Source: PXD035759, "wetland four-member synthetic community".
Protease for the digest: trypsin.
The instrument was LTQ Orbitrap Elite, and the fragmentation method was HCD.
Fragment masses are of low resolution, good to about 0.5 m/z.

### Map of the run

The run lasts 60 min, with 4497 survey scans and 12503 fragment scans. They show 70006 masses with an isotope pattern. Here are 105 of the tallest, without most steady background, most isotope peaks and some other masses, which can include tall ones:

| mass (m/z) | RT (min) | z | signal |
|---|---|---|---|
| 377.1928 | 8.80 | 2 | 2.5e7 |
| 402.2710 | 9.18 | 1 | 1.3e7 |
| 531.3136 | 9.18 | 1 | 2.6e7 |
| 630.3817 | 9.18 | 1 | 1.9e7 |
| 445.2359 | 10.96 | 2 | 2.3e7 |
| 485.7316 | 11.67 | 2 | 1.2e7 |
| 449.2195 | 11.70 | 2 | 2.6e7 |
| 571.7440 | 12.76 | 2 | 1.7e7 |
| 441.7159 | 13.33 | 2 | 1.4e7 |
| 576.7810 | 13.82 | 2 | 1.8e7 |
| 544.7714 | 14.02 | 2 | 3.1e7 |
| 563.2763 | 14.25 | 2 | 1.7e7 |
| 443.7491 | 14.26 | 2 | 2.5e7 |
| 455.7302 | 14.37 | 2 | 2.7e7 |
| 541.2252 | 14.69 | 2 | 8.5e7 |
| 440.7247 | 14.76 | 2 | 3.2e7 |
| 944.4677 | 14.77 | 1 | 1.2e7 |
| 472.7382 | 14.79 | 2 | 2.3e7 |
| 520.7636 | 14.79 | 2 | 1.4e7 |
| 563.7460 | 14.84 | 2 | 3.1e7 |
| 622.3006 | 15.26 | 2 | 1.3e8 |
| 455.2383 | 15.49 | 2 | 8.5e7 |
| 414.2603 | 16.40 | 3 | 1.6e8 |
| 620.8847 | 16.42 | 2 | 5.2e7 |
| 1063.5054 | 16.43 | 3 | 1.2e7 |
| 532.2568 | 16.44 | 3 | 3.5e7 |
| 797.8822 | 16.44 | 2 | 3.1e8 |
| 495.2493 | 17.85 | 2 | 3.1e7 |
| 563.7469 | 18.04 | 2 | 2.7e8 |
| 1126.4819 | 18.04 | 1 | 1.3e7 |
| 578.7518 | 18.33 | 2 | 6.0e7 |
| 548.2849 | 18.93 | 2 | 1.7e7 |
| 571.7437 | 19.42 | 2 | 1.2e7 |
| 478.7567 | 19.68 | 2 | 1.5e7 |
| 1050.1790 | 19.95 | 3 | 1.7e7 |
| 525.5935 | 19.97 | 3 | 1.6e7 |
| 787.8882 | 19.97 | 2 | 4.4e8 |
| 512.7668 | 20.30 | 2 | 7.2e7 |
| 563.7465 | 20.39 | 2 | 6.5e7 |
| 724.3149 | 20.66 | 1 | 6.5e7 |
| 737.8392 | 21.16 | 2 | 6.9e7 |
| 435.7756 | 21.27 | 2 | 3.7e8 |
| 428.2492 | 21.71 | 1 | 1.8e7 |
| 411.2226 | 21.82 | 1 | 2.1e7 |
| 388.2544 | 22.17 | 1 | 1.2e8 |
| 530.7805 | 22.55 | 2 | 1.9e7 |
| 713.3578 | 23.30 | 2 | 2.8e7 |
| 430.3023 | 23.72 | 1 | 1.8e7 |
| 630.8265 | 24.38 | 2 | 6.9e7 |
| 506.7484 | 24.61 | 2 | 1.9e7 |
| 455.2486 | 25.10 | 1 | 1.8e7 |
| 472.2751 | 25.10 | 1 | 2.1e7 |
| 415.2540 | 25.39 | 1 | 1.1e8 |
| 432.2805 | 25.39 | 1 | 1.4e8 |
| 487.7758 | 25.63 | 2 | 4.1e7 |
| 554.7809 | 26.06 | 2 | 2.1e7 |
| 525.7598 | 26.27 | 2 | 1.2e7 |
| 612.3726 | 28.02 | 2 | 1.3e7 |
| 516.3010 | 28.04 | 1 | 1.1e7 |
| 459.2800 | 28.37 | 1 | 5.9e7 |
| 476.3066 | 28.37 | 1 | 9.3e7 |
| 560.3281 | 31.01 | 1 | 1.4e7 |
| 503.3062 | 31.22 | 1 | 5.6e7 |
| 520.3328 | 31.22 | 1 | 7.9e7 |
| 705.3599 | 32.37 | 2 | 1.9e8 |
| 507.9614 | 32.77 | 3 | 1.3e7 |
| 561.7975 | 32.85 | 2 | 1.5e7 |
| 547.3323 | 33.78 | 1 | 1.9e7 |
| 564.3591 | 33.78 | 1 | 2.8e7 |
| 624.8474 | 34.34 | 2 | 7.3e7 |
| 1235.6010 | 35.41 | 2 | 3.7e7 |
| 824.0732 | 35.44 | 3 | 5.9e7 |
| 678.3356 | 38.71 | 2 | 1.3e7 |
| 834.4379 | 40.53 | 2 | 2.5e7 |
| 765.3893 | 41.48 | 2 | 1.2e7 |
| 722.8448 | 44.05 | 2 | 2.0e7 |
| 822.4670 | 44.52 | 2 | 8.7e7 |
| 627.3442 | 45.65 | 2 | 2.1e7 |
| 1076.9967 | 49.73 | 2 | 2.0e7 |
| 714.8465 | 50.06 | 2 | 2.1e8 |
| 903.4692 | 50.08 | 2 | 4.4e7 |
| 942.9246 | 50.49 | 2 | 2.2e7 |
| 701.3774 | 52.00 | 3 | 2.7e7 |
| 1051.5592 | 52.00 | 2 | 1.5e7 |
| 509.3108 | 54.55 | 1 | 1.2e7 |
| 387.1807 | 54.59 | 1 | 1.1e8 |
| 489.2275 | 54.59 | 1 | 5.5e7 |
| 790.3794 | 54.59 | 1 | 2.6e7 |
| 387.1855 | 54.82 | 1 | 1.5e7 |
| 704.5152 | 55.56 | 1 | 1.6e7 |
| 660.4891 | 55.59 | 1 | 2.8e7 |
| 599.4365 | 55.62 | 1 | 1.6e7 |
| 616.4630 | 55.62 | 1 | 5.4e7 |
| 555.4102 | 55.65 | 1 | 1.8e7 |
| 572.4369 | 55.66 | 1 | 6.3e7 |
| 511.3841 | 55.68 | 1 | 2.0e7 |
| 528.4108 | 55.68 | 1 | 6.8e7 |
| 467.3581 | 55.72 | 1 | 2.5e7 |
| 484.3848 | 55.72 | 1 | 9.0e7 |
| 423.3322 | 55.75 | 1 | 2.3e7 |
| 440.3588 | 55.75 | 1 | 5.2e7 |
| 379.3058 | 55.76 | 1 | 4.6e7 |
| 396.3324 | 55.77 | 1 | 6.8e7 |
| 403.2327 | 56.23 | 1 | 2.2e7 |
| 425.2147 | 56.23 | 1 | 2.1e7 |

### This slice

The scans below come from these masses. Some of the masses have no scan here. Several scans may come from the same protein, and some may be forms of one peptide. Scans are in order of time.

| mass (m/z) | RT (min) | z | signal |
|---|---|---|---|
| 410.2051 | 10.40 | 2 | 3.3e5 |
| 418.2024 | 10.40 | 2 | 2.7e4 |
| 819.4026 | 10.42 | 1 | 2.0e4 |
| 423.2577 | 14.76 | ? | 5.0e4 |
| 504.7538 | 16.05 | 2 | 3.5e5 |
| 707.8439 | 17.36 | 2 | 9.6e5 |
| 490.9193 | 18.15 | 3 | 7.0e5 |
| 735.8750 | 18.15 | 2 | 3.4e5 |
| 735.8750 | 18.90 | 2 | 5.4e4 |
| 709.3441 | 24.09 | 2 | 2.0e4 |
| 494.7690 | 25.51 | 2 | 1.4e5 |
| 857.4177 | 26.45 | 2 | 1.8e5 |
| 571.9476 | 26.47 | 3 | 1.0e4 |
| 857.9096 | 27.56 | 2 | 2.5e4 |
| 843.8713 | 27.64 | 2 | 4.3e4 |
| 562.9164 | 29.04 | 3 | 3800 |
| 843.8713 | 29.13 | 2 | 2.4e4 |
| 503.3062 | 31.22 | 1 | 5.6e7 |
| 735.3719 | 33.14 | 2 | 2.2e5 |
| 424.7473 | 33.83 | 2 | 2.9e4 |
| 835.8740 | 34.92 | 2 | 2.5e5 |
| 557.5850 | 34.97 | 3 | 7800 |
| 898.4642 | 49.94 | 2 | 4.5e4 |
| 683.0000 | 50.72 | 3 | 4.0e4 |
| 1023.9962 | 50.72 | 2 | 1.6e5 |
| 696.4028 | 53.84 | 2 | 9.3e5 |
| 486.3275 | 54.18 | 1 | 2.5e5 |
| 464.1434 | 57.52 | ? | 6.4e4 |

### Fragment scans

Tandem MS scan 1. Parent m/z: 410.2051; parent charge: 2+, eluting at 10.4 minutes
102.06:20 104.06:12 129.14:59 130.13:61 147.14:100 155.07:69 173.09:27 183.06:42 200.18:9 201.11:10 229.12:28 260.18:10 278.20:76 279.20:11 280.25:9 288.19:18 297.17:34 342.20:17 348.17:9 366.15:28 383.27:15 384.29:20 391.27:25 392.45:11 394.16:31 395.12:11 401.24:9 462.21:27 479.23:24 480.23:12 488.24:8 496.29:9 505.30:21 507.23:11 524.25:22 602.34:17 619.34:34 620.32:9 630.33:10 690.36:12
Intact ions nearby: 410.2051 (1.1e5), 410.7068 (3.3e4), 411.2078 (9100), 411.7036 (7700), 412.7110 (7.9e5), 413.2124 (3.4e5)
Explained peaks: 147.14 y1, 278.20 y2, 391.27 y3, 505.30 y4, 619.34 y5, 690.36 y6, 201.11 b2, 129.14 y1-H2O, 130.13 y1-NH3, 260.18 y2-H2O, 488.24 y4-NH3, 602.34 y5-NH3, 183.06 b2-H2O, 297.17 b3-H2O, 524.25 b5-H2O, 102.06 a1, 173.09 a2, 104.06 immonium M, 620.32 y5 isotope
Suggested sequence: EANNIMK
Certainty: 0.99

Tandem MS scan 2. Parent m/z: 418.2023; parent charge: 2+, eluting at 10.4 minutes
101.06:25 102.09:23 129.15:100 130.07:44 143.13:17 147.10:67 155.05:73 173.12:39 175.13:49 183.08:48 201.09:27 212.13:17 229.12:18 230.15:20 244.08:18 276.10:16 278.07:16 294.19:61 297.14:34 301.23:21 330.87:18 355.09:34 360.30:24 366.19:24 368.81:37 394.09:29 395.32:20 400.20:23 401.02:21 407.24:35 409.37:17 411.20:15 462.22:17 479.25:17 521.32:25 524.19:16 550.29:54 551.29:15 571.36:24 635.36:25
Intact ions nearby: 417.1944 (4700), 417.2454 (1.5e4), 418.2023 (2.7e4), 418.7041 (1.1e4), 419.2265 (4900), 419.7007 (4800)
Against scan 1, the neutral mass is about 15.99 Da heavier. The peaks in common include scan 1's b2 and y1. Shifted by that mass: scan 1's y2 to 294.19, y3 to 407.24, y4 to 521.32, y5 to 635.36.
Explained peaks: 147.10 y1, 294.19 y2, 407.24 y3, 521.32 y4, 635.36 y5, 201.09 b2, 129.15 y1-H2O, 276.10 y2-H2O, 183.08 b2-H2O, 297.14 b3-H2O, 411.20 b4-H2O, 524.19 b5-H2O, 173.12 a2, 409.37 prec-H2O++
Suggested sequence: EANNIM(+15.99)K
Certainty: 0.99

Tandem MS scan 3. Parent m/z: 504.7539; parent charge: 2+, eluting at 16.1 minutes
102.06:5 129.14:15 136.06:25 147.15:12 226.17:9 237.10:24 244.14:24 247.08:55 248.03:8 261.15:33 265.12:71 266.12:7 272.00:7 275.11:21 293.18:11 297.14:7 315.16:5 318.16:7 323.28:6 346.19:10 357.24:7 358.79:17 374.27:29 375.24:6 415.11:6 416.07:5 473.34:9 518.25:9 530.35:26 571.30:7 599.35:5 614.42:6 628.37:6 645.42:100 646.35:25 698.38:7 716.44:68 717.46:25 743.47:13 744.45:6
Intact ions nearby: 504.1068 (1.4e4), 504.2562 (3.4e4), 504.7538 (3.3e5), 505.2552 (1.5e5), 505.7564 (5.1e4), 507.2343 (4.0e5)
Explained peaks: 147.15 y1, 261.15 y2, 374.27 y3, 473.34 y4, 237.10 y4++, 530.35 y5, 645.42 y6, 323.28 y6++, 716.44 y7, 358.79 y7++, 293.18 b2, 129.14 y1-H2O, 244.14 y2-NH3, 357.24 y3-NH3, 628.37 y6-NH3, 698.38 y7-H2O, 275.11 b2-H2O, 346.19 b3-H2O, 518.25 b5-H2O, 102.06 a1, 265.12 a2, 136.06 immonium Y, 375.24 y3 isotope, 646.35 y6 isotope, 717.46 y7 isotope
Suggested sequence: EYADGVLNK
Certainty: 0.99

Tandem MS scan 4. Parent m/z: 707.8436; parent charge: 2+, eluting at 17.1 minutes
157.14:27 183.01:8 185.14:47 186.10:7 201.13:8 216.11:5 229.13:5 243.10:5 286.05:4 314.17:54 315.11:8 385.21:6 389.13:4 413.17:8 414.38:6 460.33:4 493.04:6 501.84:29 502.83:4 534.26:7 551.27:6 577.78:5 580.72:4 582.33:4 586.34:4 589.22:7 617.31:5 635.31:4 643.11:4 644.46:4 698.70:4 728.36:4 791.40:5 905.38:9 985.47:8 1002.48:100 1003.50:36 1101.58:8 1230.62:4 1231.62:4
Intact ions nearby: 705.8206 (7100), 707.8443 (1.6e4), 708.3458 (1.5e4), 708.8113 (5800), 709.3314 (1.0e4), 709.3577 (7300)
Explained peaks: 389.13 y3, 460.33 y4, 589.22 y5, 791.40 y7, 905.38 y8, 1002.48 y9, 501.84 y9++, 1101.58 y10, 551.27 y10++, 1230.62 y11, 185.14 b2, 314.17 b3, 413.17 b4, 985.47 y9-NH3, 157.14 a2, 286.05 a3, 385.21 a4, 1003.50 y9 isotope
Suggested sequence: ALEVPNSDEANQK
Certainty: 0.99

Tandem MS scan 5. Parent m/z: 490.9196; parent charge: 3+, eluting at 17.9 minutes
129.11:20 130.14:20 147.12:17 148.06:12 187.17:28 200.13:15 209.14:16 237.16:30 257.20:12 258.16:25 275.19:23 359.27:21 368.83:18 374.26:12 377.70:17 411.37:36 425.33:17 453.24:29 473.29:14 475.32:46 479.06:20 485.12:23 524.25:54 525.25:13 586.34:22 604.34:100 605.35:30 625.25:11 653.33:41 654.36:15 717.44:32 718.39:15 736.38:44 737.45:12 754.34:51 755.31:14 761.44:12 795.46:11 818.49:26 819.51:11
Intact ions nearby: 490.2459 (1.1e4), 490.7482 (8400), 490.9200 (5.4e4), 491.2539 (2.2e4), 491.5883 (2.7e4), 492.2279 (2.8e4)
Explained peaks: 147.12 y1, 275.19 y2, 374.26 y3, 475.32 y4, 604.34 y5, 717.44 y6, 359.27 y6++, 818.49 y7, 237.16 b2, 453.24 b4, 524.25 b5, 653.33 b6, 754.34 b7, 377.70 b7++, 129.11 y1-H2O, 257.20 y2-H2O, 258.16 y2-NH3, 586.34 y5-H2O, 736.38 b7-H2O, 368.83 b7-H2O++, 209.14 a2, 485.12 prec-H2O+++, 525.25 b5 isotope, 605.35 y5 isotope, 654.36 b6 isotope, 718.39 y6 isotope, 737.45 b7-H2O isotope, 755.31 b7 isotope, 819.51 y7 isotope
Suggested sequence: HVSEAETIETVQK
Certainty: 0.99

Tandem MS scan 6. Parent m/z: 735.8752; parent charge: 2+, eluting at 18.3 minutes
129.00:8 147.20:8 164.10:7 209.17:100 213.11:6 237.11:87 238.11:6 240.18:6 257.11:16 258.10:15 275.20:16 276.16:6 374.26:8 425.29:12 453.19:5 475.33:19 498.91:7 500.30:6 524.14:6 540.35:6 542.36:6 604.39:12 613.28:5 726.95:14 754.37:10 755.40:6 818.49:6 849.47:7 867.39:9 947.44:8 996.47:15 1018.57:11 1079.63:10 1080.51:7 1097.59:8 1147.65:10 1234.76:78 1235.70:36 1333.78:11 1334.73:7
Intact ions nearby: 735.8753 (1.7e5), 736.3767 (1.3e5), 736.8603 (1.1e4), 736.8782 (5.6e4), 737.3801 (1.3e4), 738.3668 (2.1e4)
Same neutral mass as scan 5, at another charge and at about the same time. Recurring here: that scan's b5, b7, y1, y2, y3, y4, y5 and y7.
Explained peaks: 147.20 y1, 275.20 y2, 374.26 y3, 475.33 y4, 604.39 y5, 818.49 y7, 947.44 y8, 1018.57 y9, 1147.65 y10, 1234.76 y11, 1333.78 y12, 237.11 b2, 453.19 b4, 524.14 b5, 754.37 b7, 867.39 b8, 996.47 b9, 498.91 b9++, 1097.59 b10, 257.11 y2-H2O, 849.47 b8-H2O, 1079.63 b10-H2O, 209.17 a2, 425.29 a4, 726.95 prec-H2O++, 755.40 b7 isotope, 1080.51 b10-H2O isotope, 1235.70 y11 isotope, 1334.73 y12 isotope
Suggested sequence: HVSEAETIETVQK
Certainty: 0.99

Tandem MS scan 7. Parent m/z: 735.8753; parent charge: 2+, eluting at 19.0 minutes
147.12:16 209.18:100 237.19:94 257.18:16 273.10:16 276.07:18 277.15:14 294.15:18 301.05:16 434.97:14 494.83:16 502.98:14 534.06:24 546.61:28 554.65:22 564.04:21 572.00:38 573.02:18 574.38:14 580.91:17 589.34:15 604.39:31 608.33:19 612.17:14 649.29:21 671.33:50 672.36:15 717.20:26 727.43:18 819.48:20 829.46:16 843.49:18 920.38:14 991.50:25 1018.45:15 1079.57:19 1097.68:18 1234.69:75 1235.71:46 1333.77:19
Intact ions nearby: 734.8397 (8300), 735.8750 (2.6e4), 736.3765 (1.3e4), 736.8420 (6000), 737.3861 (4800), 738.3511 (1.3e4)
The same precursor as scan 6. Shared peaks include scan 6's b2, b10, y1, y5, y9, y11 and y12.
Explained peaks: 147.12 y1, 604.39 y5, 1018.45 y9, 574.38 y10++, 1234.69 y11, 1333.77 y12, 237.19 b2, 1097.68 b10, 257.18 y2-H2O, 1079.57 b10-H2O, 209.18 a2, 1235.71 y11 isotope
Suggested sequence: HVSEAETIETVQK
Certainty: 0.99

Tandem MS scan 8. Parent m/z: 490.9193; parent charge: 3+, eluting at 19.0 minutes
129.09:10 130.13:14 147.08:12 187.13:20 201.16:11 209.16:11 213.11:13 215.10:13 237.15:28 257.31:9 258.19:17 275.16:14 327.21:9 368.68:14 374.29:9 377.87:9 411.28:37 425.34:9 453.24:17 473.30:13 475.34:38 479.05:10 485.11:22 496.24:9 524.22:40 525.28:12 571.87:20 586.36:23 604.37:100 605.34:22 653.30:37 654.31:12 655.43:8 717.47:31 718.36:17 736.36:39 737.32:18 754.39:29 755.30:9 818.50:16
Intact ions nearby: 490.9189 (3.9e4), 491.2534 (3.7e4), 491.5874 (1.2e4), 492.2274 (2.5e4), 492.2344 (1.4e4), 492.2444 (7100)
The same neutral mass as scan 7, in a different charge state and at about the same time. The peaks in common include scan 7's b2, y1 and y5.
Explained peaks: 147.08 y1, 275.16 y2, 374.29 y3, 475.34 y4, 604.37 y5, 717.47 y6, 818.50 y7, 237.15 b2, 453.24 b4, 524.22 b5, 653.30 b6, 327.21 b6++, 754.39 b7, 377.87 b7++, 129.09 y1-H2O, 130.13 y1-NH3, 258.19 y2-NH3, 586.36 y5-H2O, 736.36 b7-H2O, 368.68 b7-H2O++, 209.16 a2, 496.24 a5, 425.34 b8-H2O++ or a4, 485.11 prec-H2O+++, 525.28 b5 isotope, 605.34 y5 isotope, 654.31 b6 isotope, 718.36 y6 isotope, 737.32 b7-H2O isotope, 755.30 b7 isotope
Suggested sequence: HVSEAETIETVQK
Certainty: 0.99

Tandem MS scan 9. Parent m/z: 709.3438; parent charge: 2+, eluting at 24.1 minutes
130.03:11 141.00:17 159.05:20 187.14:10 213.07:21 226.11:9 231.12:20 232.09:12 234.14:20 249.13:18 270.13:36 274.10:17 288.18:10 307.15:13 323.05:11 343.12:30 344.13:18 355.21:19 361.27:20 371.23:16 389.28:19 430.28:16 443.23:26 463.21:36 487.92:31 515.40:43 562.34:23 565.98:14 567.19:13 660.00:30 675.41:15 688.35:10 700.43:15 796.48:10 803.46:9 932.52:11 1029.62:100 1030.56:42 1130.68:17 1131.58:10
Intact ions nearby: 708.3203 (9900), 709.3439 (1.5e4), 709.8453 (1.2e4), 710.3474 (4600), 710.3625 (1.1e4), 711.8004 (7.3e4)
Explained peaks: 234.14 y2, 463.21 y4, 562.34 y5, 675.41 y6, 803.46 y7, 932.52 y8, 1029.62 y9, 515.40 y9++, 1130.68 y10, 565.98 y10++, 159.05 b2, 288.18 b3, 389.28 b4, 130.03 y1-NH3, 141.00 b2-H2O, 270.13 b3-H2O, 371.23 b4-H2O, 361.27 a4, 700.43 prec-H2O++, 1030.56 y9 isotope, 1131.58 y10 isotope
Suggested sequence: GTETPEQLVNDSK
Certainty: 0.99

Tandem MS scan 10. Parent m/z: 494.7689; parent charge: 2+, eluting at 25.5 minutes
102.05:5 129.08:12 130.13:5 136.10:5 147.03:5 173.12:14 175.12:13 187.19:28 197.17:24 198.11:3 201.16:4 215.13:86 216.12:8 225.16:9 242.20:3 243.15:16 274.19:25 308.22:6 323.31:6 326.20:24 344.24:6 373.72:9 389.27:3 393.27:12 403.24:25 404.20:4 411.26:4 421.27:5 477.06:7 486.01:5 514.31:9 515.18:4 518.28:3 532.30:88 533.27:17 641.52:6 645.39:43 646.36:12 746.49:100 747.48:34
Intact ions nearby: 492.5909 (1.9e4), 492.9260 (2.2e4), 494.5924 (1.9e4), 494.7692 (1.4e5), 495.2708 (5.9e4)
Explained peaks: 175.12 y1, 274.19 y2, 403.24 y3, 532.30 y4, 645.39 y5, 323.31 y5++, 746.49 y6, 373.72 y6++, 243.15 b2, 344.24 b3, 514.31 y4-H2O, 421.27 y7-H2O++, 225.16 b2-H2O, 326.20 b3-H2O, 102.05 a1, 215.13 a2, 486.01 prec-H2O++, 404.20 y3 isotope, 533.27 y4 isotope, 646.36 y5 isotope, 747.48 y6 isotope
Suggested sequence: EITLEEVR
Certainty: 0.99

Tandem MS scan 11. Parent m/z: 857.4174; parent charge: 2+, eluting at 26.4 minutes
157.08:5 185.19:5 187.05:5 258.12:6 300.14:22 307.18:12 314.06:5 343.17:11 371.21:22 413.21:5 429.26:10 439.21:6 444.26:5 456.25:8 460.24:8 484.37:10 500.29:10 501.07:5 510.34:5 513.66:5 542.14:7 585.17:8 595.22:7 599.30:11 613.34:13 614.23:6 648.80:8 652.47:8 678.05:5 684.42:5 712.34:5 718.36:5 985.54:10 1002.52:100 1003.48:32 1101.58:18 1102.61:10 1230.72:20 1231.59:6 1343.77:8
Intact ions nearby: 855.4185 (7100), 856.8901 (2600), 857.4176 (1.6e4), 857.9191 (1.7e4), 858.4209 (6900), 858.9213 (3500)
Against scan 4, the neutral mass is about 299.15 Da heavier. Recurring here: scan 4's y4, y9, y10 and y11. Moved by the same mass: scan 4's b2 to 484.37 (b5 here), b3 to 613.34 (b6 here), b4 to 712.34 (b7 here).
Explained peaks: 460.24 y4, 1002.52 y9, 1101.58 y10, 1230.72 y11, 1343.77 y12, 185.19 b2, 300.14 b3, 371.21 b4, 484.37 b5, 613.34 b6, 712.34 b7, 258.12 y2-NH3, 444.26 y8-H2O++, 985.54 y9-NH3, 595.22 b6-H2O, 157.08 a2, 343.17 a4, 456.25 a5, 684.42 a7, 614.23 b6 isotope, 1003.48 y9 isotope, 1102.61 y10 isotope, 1231.59 y11 isotope
Suggested sequence: LADALEVPNSDEANQK
Certainty: 0.90

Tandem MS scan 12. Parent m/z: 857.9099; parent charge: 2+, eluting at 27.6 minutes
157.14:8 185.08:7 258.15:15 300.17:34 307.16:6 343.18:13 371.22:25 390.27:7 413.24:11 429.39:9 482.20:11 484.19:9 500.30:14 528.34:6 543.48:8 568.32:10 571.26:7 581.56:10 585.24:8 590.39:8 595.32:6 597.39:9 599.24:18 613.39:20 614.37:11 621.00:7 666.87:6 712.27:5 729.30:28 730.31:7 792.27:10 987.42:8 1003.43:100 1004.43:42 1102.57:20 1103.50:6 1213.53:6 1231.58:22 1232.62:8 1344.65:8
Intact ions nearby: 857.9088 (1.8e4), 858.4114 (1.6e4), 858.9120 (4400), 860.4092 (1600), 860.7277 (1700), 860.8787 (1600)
Relative to scan 11, the neutral mass is about 0.98 Da heavier. Shared peaks include scan 11's b2, b3, b4, b5, b6 and b7.
Explained peaks: 390.27 y3, 590.39 y5, 792.27 y7, 1003.43 y9, 1102.57 y10, 1231.58 y11, 1344.65 y12, 185.08 b2, 300.17 b3, 371.22 b4, 484.19 b5, 613.39 b6, 712.27 b7, 258.15 y2-H2O, 1213.53 y11-H2O, 595.32 b6-H2O, 157.14 a2, 343.18 a4, 585.24 a6, 1004.43 y9 isotope, 1103.50 y10 isotope, 1232.62 y11 isotope
Suggested sequence: LADALEVPNSDEANQ(+0.98)K
Certainty: 0.75
Competing matches: LADALEVPNSDEAN(+0.98)QK, probability 0.20
The site of the modification is ambiguous.

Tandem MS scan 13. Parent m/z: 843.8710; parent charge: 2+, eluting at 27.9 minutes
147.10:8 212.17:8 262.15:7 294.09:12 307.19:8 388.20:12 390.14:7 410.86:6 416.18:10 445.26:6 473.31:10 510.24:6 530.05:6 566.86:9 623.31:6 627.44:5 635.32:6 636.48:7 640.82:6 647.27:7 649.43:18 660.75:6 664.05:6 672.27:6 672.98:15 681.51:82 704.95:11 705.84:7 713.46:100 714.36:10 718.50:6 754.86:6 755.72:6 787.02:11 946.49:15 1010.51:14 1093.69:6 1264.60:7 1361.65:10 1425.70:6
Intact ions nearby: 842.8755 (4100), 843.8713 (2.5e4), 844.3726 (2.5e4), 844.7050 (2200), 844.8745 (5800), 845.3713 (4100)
Explained peaks: 147.10 y1, 294.09 y2, 635.32 y5, 1010.51 y9, 636.48 y12++, 1425.70 y14, 713.46 y14++, 787.02 y15++, 262.15 b3, 416.18 b5, 473.31 b6, 390.14 y3-NH3, 388.20 a5, 445.26 a6
Suggested sequence: GGFPGGGFGGNM(+15.99)NNLM(+15.99)K
Certainty: 0.99

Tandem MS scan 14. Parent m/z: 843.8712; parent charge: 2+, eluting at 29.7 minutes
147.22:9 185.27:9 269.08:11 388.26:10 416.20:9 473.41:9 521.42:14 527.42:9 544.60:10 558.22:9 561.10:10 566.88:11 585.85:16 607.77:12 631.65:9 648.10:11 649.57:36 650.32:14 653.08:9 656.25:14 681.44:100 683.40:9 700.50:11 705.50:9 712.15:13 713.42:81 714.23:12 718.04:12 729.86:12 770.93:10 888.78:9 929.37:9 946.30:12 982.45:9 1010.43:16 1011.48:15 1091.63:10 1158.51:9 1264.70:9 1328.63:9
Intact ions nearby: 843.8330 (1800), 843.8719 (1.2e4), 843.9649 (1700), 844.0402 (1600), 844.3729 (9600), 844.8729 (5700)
Same precursor as scan 13, but 2 min later. Shared peaks include that scan's b5, b6, y1, y9 and y14++.
Explained peaks: 147.22 y1, 521.42 y4, 1010.43 y9, 607.77 y11++, 1328.63 y13, 713.42 y14++, 416.20 b5, 473.41 b6, 388.26 a5
Suggested sequence: GGFPGGGFGGNM(+15.99)NNLM(+15.99)K
Certainty: 0.90

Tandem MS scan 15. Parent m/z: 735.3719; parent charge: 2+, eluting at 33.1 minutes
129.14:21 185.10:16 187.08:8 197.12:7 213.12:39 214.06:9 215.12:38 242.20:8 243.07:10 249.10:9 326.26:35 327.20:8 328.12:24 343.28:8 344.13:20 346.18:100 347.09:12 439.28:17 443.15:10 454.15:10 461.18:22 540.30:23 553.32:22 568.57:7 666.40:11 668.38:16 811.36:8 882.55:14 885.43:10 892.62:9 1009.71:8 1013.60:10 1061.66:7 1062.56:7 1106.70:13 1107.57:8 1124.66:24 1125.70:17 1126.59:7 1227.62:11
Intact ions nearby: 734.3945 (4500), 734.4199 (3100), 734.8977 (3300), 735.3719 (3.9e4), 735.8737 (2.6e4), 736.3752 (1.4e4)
Explained peaks: 249.10 y2, 346.18 y3, 461.18 y4, 885.43 y8, 1013.60 y9, 1227.62 y11, 243.07 b2, 344.13 b3, 811.36 b7, 1009.71 b9, 1124.66 b10, 328.12 y3-H2O, 443.15 y4-H2O, 326.26 b3-H2O, 439.28 b4-H2O, 892.62 b8-H2O, 1106.70 b10-H2O, 215.12 a2, 882.55 a8, 1125.70 b10 isotope
Suggested sequence: EITIKPEVVDPDD
Certainty: 0.99

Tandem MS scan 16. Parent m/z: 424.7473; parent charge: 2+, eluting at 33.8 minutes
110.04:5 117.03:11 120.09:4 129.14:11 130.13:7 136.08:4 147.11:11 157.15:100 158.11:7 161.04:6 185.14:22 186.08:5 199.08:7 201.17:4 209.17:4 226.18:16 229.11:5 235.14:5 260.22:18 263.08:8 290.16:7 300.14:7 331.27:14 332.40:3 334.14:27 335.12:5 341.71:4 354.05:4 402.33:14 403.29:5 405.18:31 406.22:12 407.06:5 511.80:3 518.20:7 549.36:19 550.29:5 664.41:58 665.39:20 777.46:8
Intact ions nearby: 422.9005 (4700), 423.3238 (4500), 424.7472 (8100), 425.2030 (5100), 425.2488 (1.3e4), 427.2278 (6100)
Explained peaks: 147.11 y1, 260.22 y2, 331.27 y3, 402.33 y4, 777.46 y7, 201.17 b2, 518.20 b5, 129.14 y1-H2O, 120.09 immonium F, 403.29 y4 isotope
Suggested sequence: AEFVAALK
Certainty: 0.85

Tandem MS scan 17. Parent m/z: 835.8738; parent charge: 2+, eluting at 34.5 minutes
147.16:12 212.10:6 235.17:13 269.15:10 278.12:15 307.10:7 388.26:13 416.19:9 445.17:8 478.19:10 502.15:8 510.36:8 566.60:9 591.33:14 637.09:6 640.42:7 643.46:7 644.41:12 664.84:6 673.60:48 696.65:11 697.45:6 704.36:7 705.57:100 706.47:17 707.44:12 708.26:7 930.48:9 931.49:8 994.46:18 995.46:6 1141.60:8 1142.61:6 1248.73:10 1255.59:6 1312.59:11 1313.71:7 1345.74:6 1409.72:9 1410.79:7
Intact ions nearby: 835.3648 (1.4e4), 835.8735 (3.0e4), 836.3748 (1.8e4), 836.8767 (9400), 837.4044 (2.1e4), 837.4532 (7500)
Compared with scan 13, the neutral mass is about 15.99 Da lighter. Shared peaks include that scan's b5 and y1. Shifted by that mass, divided by the ion's charge: that scan's y2 to 278.12, y9 to 994.46, y14 to 1409.72, y14++ to 705.57.
Explained peaks: 147.16 y1, 278.12 y2, 994.46 y9, 1141.60 y10, 1255.59 y12, 1312.59 y13, 1409.72 y14, 705.57 y14++, 416.19 b5, 388.26 a5, 445.17 a6, 502.15 a7, 995.46 y9 isotope, 1142.61 y10 isotope, 1313.71 y13 isotope, 1410.79 y14 isotope
Suggested sequence: GGFPGGGFGGNM(+15.99)NNLMK
Certainty: 0.85

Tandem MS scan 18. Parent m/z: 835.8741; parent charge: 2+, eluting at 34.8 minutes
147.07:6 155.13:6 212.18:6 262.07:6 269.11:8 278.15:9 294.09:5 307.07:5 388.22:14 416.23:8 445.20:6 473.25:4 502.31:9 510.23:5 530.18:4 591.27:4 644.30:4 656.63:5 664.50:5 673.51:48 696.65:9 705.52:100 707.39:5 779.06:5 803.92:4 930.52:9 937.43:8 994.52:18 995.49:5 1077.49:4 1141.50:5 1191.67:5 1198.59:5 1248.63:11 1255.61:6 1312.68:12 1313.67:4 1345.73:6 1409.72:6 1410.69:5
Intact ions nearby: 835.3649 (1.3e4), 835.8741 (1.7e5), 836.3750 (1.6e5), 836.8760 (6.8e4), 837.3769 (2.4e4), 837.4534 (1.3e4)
Same precursor as scan 17 and at about the same time. The peaks in common include scan 17's y1, y2, y9, y10, y12, y13, y14 and y14++.
Explained peaks: 147.07 y1, 278.15 y2, 937.43 y8, 994.52 y9, 1141.50 y10, 1198.59 y11, 1255.61 y12, 1312.68 y13, 1409.72 y14, 705.52 y14++, 779.06 y15++, 262.07 b3, 416.23 b5, 473.25 b6, 530.18 b7, 388.22 a5, 445.20 a6, 502.31 a7, 995.49 y9 isotope, 1313.67 y13 isotope, 1410.69 y14 isotope
Suggested sequence: GGFPGGGFGGNM(+15.99)NNLMK
Certainty: 0.60
Competing matches: GGFPGGGFGGNMNNLM(+15.99)K, probability 0.35
The site of the modification is ambiguous.

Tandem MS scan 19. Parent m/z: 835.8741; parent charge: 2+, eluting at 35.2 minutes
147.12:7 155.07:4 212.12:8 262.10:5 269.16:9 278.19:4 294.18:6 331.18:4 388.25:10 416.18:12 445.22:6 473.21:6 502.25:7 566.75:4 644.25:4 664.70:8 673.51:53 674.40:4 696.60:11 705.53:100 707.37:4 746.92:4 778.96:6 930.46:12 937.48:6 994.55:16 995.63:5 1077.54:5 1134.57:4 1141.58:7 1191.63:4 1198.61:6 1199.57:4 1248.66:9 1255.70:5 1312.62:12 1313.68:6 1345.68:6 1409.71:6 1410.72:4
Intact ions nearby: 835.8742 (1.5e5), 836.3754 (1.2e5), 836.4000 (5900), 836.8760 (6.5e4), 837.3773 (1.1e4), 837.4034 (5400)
Same precursor as scan 17. The peaks in common include that scan's y1, y2, y9, y10, y12, y13, y14 and y14++.
Explained peaks: 147.12 y1, 278.19 y2, 937.48 y8, 994.55 y9, 1141.58 y10, 1198.61 y11, 1255.70 y12, 1312.62 y13, 1409.71 y14, 705.53 y14++, 778.96 y15++, 262.10 b3, 416.18 b5, 473.21 b6, 331.18 a4, 388.25 a5, 445.22 a6, 502.25 a7, 995.63 y9 isotope, 1199.57 y11 isotope, 1313.68 y13 isotope, 1410.72 y14 isotope
Suggested sequence: GGFPGGGFGGNM(+15.99)NNLMK
Certainty: 0.60
Competing matches: GGFPGGGFGGNMNNLM(+15.99)K, probability 0.40
The site of the modification is ambiguous.

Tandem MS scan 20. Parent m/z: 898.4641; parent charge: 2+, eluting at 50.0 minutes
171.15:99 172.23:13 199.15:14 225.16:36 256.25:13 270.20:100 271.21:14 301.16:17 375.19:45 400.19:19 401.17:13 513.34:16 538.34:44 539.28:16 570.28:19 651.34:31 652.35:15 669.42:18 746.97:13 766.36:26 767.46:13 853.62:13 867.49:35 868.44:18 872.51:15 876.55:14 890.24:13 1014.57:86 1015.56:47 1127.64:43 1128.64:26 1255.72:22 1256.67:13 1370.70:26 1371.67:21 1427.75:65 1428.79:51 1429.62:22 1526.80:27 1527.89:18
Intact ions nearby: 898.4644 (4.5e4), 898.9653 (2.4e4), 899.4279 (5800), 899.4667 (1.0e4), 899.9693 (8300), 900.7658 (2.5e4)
Explained peaks: 375.19 y4, 538.34 y5, 651.34 y6, 766.36 y7, 867.49 y8, 1014.57 y9, 1127.64 y10, 1255.72 y11, 1370.70 y12, 1427.75 y13, 1526.80 y14, 171.15 b2, 270.20 b3, 669.42 b7, 301.16 y3-NH3, 513.34 a6, 539.28 y5 isotope, 767.46 y7 isotope, 868.44 y8 isotope, 1015.56 y9 isotope, 1256.67 y11 isotope, 1371.67 y12 isotope, 1428.79 y13 isotope, 1527.89 y14 isotope
Suggested sequence: VAVVGDQIFTDIYGGNK
Certainty: 0.99

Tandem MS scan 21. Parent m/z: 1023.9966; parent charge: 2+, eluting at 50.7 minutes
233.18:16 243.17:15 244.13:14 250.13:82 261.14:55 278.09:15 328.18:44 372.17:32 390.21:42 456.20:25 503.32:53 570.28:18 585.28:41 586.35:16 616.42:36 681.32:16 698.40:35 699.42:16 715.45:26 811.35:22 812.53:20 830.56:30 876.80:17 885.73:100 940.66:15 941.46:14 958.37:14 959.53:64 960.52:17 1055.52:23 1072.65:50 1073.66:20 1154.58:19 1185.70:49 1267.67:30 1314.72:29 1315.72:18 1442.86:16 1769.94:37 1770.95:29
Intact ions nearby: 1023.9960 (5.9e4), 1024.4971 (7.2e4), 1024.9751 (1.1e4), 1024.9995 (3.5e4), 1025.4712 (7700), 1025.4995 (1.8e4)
Explained peaks: 261.14 y2, 390.21 y3, 503.32 y4, 616.42 y5, 715.45 y6, 830.56 y7, 959.53 y8, 1072.65 y9, 1185.70 y10, 1314.72 y11, 1442.86 y12, 1769.94 y15, 885.73 y15++, 278.09 b2, 243.17 y2-H2O, 372.17 y3-H2O, 698.40 y6-NH3, 1055.52 y9-NH3, 958.37 b8-NH3, 250.13 a2, 699.42 y6-NH3 isotope, 960.52 y8 isotope, 1073.66 y9 isotope, 1315.72 y11 isotope, 1770.95 y15 isotope
Suggested sequence: NYPDDQELLEDVIIENK
Certainty: 0.99

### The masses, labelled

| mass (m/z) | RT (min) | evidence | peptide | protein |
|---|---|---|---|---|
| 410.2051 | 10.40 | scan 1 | EANNIMK | H+-ATPase subunit H (B8I384) |
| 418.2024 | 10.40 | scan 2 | EANNIM(+15.99)K | H+-ATPase subunit H (B8I384) |
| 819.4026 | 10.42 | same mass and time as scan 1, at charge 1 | EANNIMK | H+-ATPase subunit H (B8I384) |
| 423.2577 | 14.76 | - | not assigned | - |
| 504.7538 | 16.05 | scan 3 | EYADGVLNK | H+-ATPase subunit H (B8I384) |
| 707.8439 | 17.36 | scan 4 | ALEVPNSDEANQK | Chemotaxis protein CheA (B8I3N0) |
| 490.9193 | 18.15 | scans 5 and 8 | HVSEAETIETVQK | Chemotaxis protein CheA (B8I3N0) |
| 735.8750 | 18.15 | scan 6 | HVSEAETIETVQK | Chemotaxis protein CheA (B8I3N0) |
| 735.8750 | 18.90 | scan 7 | HVSEAETIETVQK | Chemotaxis protein CheA (B8I3N0) |
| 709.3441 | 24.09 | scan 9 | GTETPEQLVNDSK | Chemotaxis protein CheA (B8I3N0) |
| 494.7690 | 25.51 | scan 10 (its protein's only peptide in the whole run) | EITLEEVR | rRNA biogenesis protein rrp5, putative (B8I854) (rests on one peptide) |
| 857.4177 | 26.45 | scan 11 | LADALEVPNSDEANQK | Chemotaxis protein CheA (B8I3N0) |
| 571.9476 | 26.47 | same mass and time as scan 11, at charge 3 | LADALEVPNSDEANQK | Chemotaxis protein CheA (B8I3N0) |
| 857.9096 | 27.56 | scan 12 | LADALEVPNSDEANQ(+0.98)K (site uncertain) | Chemotaxis protein CheA (B8I3N0) |
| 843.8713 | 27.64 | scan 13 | GGFPGGGFGGNM(+15.99)NNLM(+15.99)K | Ccel_0243 |
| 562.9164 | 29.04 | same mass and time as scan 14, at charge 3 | GGFPGGGFGGNM(+15.99)NNLM(+15.99)K | Ccel_0243 |
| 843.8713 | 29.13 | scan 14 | GGFPGGGFGGNM(+15.99)NNLM(+15.99)K | Ccel_0243 |
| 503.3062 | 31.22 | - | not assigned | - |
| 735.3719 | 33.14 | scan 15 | EITIKPEVVDPDD | Ccel_0243 |
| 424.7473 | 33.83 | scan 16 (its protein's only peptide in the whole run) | AEFVAALK | hup-4 (rests on one peptide) |
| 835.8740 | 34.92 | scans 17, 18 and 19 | GGFPGGGFGGNM(+15.99)NNLMK | Ccel_0243 |
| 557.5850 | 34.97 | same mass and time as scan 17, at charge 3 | GGFPGGGFGGNM(+15.99)NNLMK | Ccel_0243 |
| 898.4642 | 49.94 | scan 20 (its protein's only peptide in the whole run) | VAVVGDQIFTDIYGGNK | HAD superfamily (Subfamily IIIA) phosphatase, TIGR01668 (B8I7B8) (rests on one peptide) |
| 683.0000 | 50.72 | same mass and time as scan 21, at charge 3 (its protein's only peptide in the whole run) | NYPDDQELLEDVIIENK | Mg2 transporter protein CorA family protein (B8I3K6) (rests on one peptide) |
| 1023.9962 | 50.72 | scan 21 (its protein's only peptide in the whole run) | NYPDDQELLEDVIIENK | Mg2 transporter protein CorA family protein (B8I3K6) (rests on one peptide) |
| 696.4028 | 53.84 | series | probably an ethoxylated polymer, in a series with steps of C2H4O | - |
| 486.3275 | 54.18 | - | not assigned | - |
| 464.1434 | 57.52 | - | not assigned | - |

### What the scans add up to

- Scans 1, 2 and 3: 2 peptides of H+-ATPase subunit H (Ccel_1879, B8I384). These scans cover residues 68-74 and 117-125 of its 145 residues.
- Scans 4, 5, 6, 7, 8, 9, 11 and 12: 4 peptides of Chemotaxis protein CheA (Ccel_2027, B8I3N0). These scans cover residues 139-151, 275-287 and 613-628 of its 691 residues.
- Scans 13, 14, 15, 17, 18 and 19: 2 peptides of Nucleoid-associated protein Ccel_0243 (Ccel_0243, B8I550). These scans cover residues 4-20 and 62-74 of its 115 residues.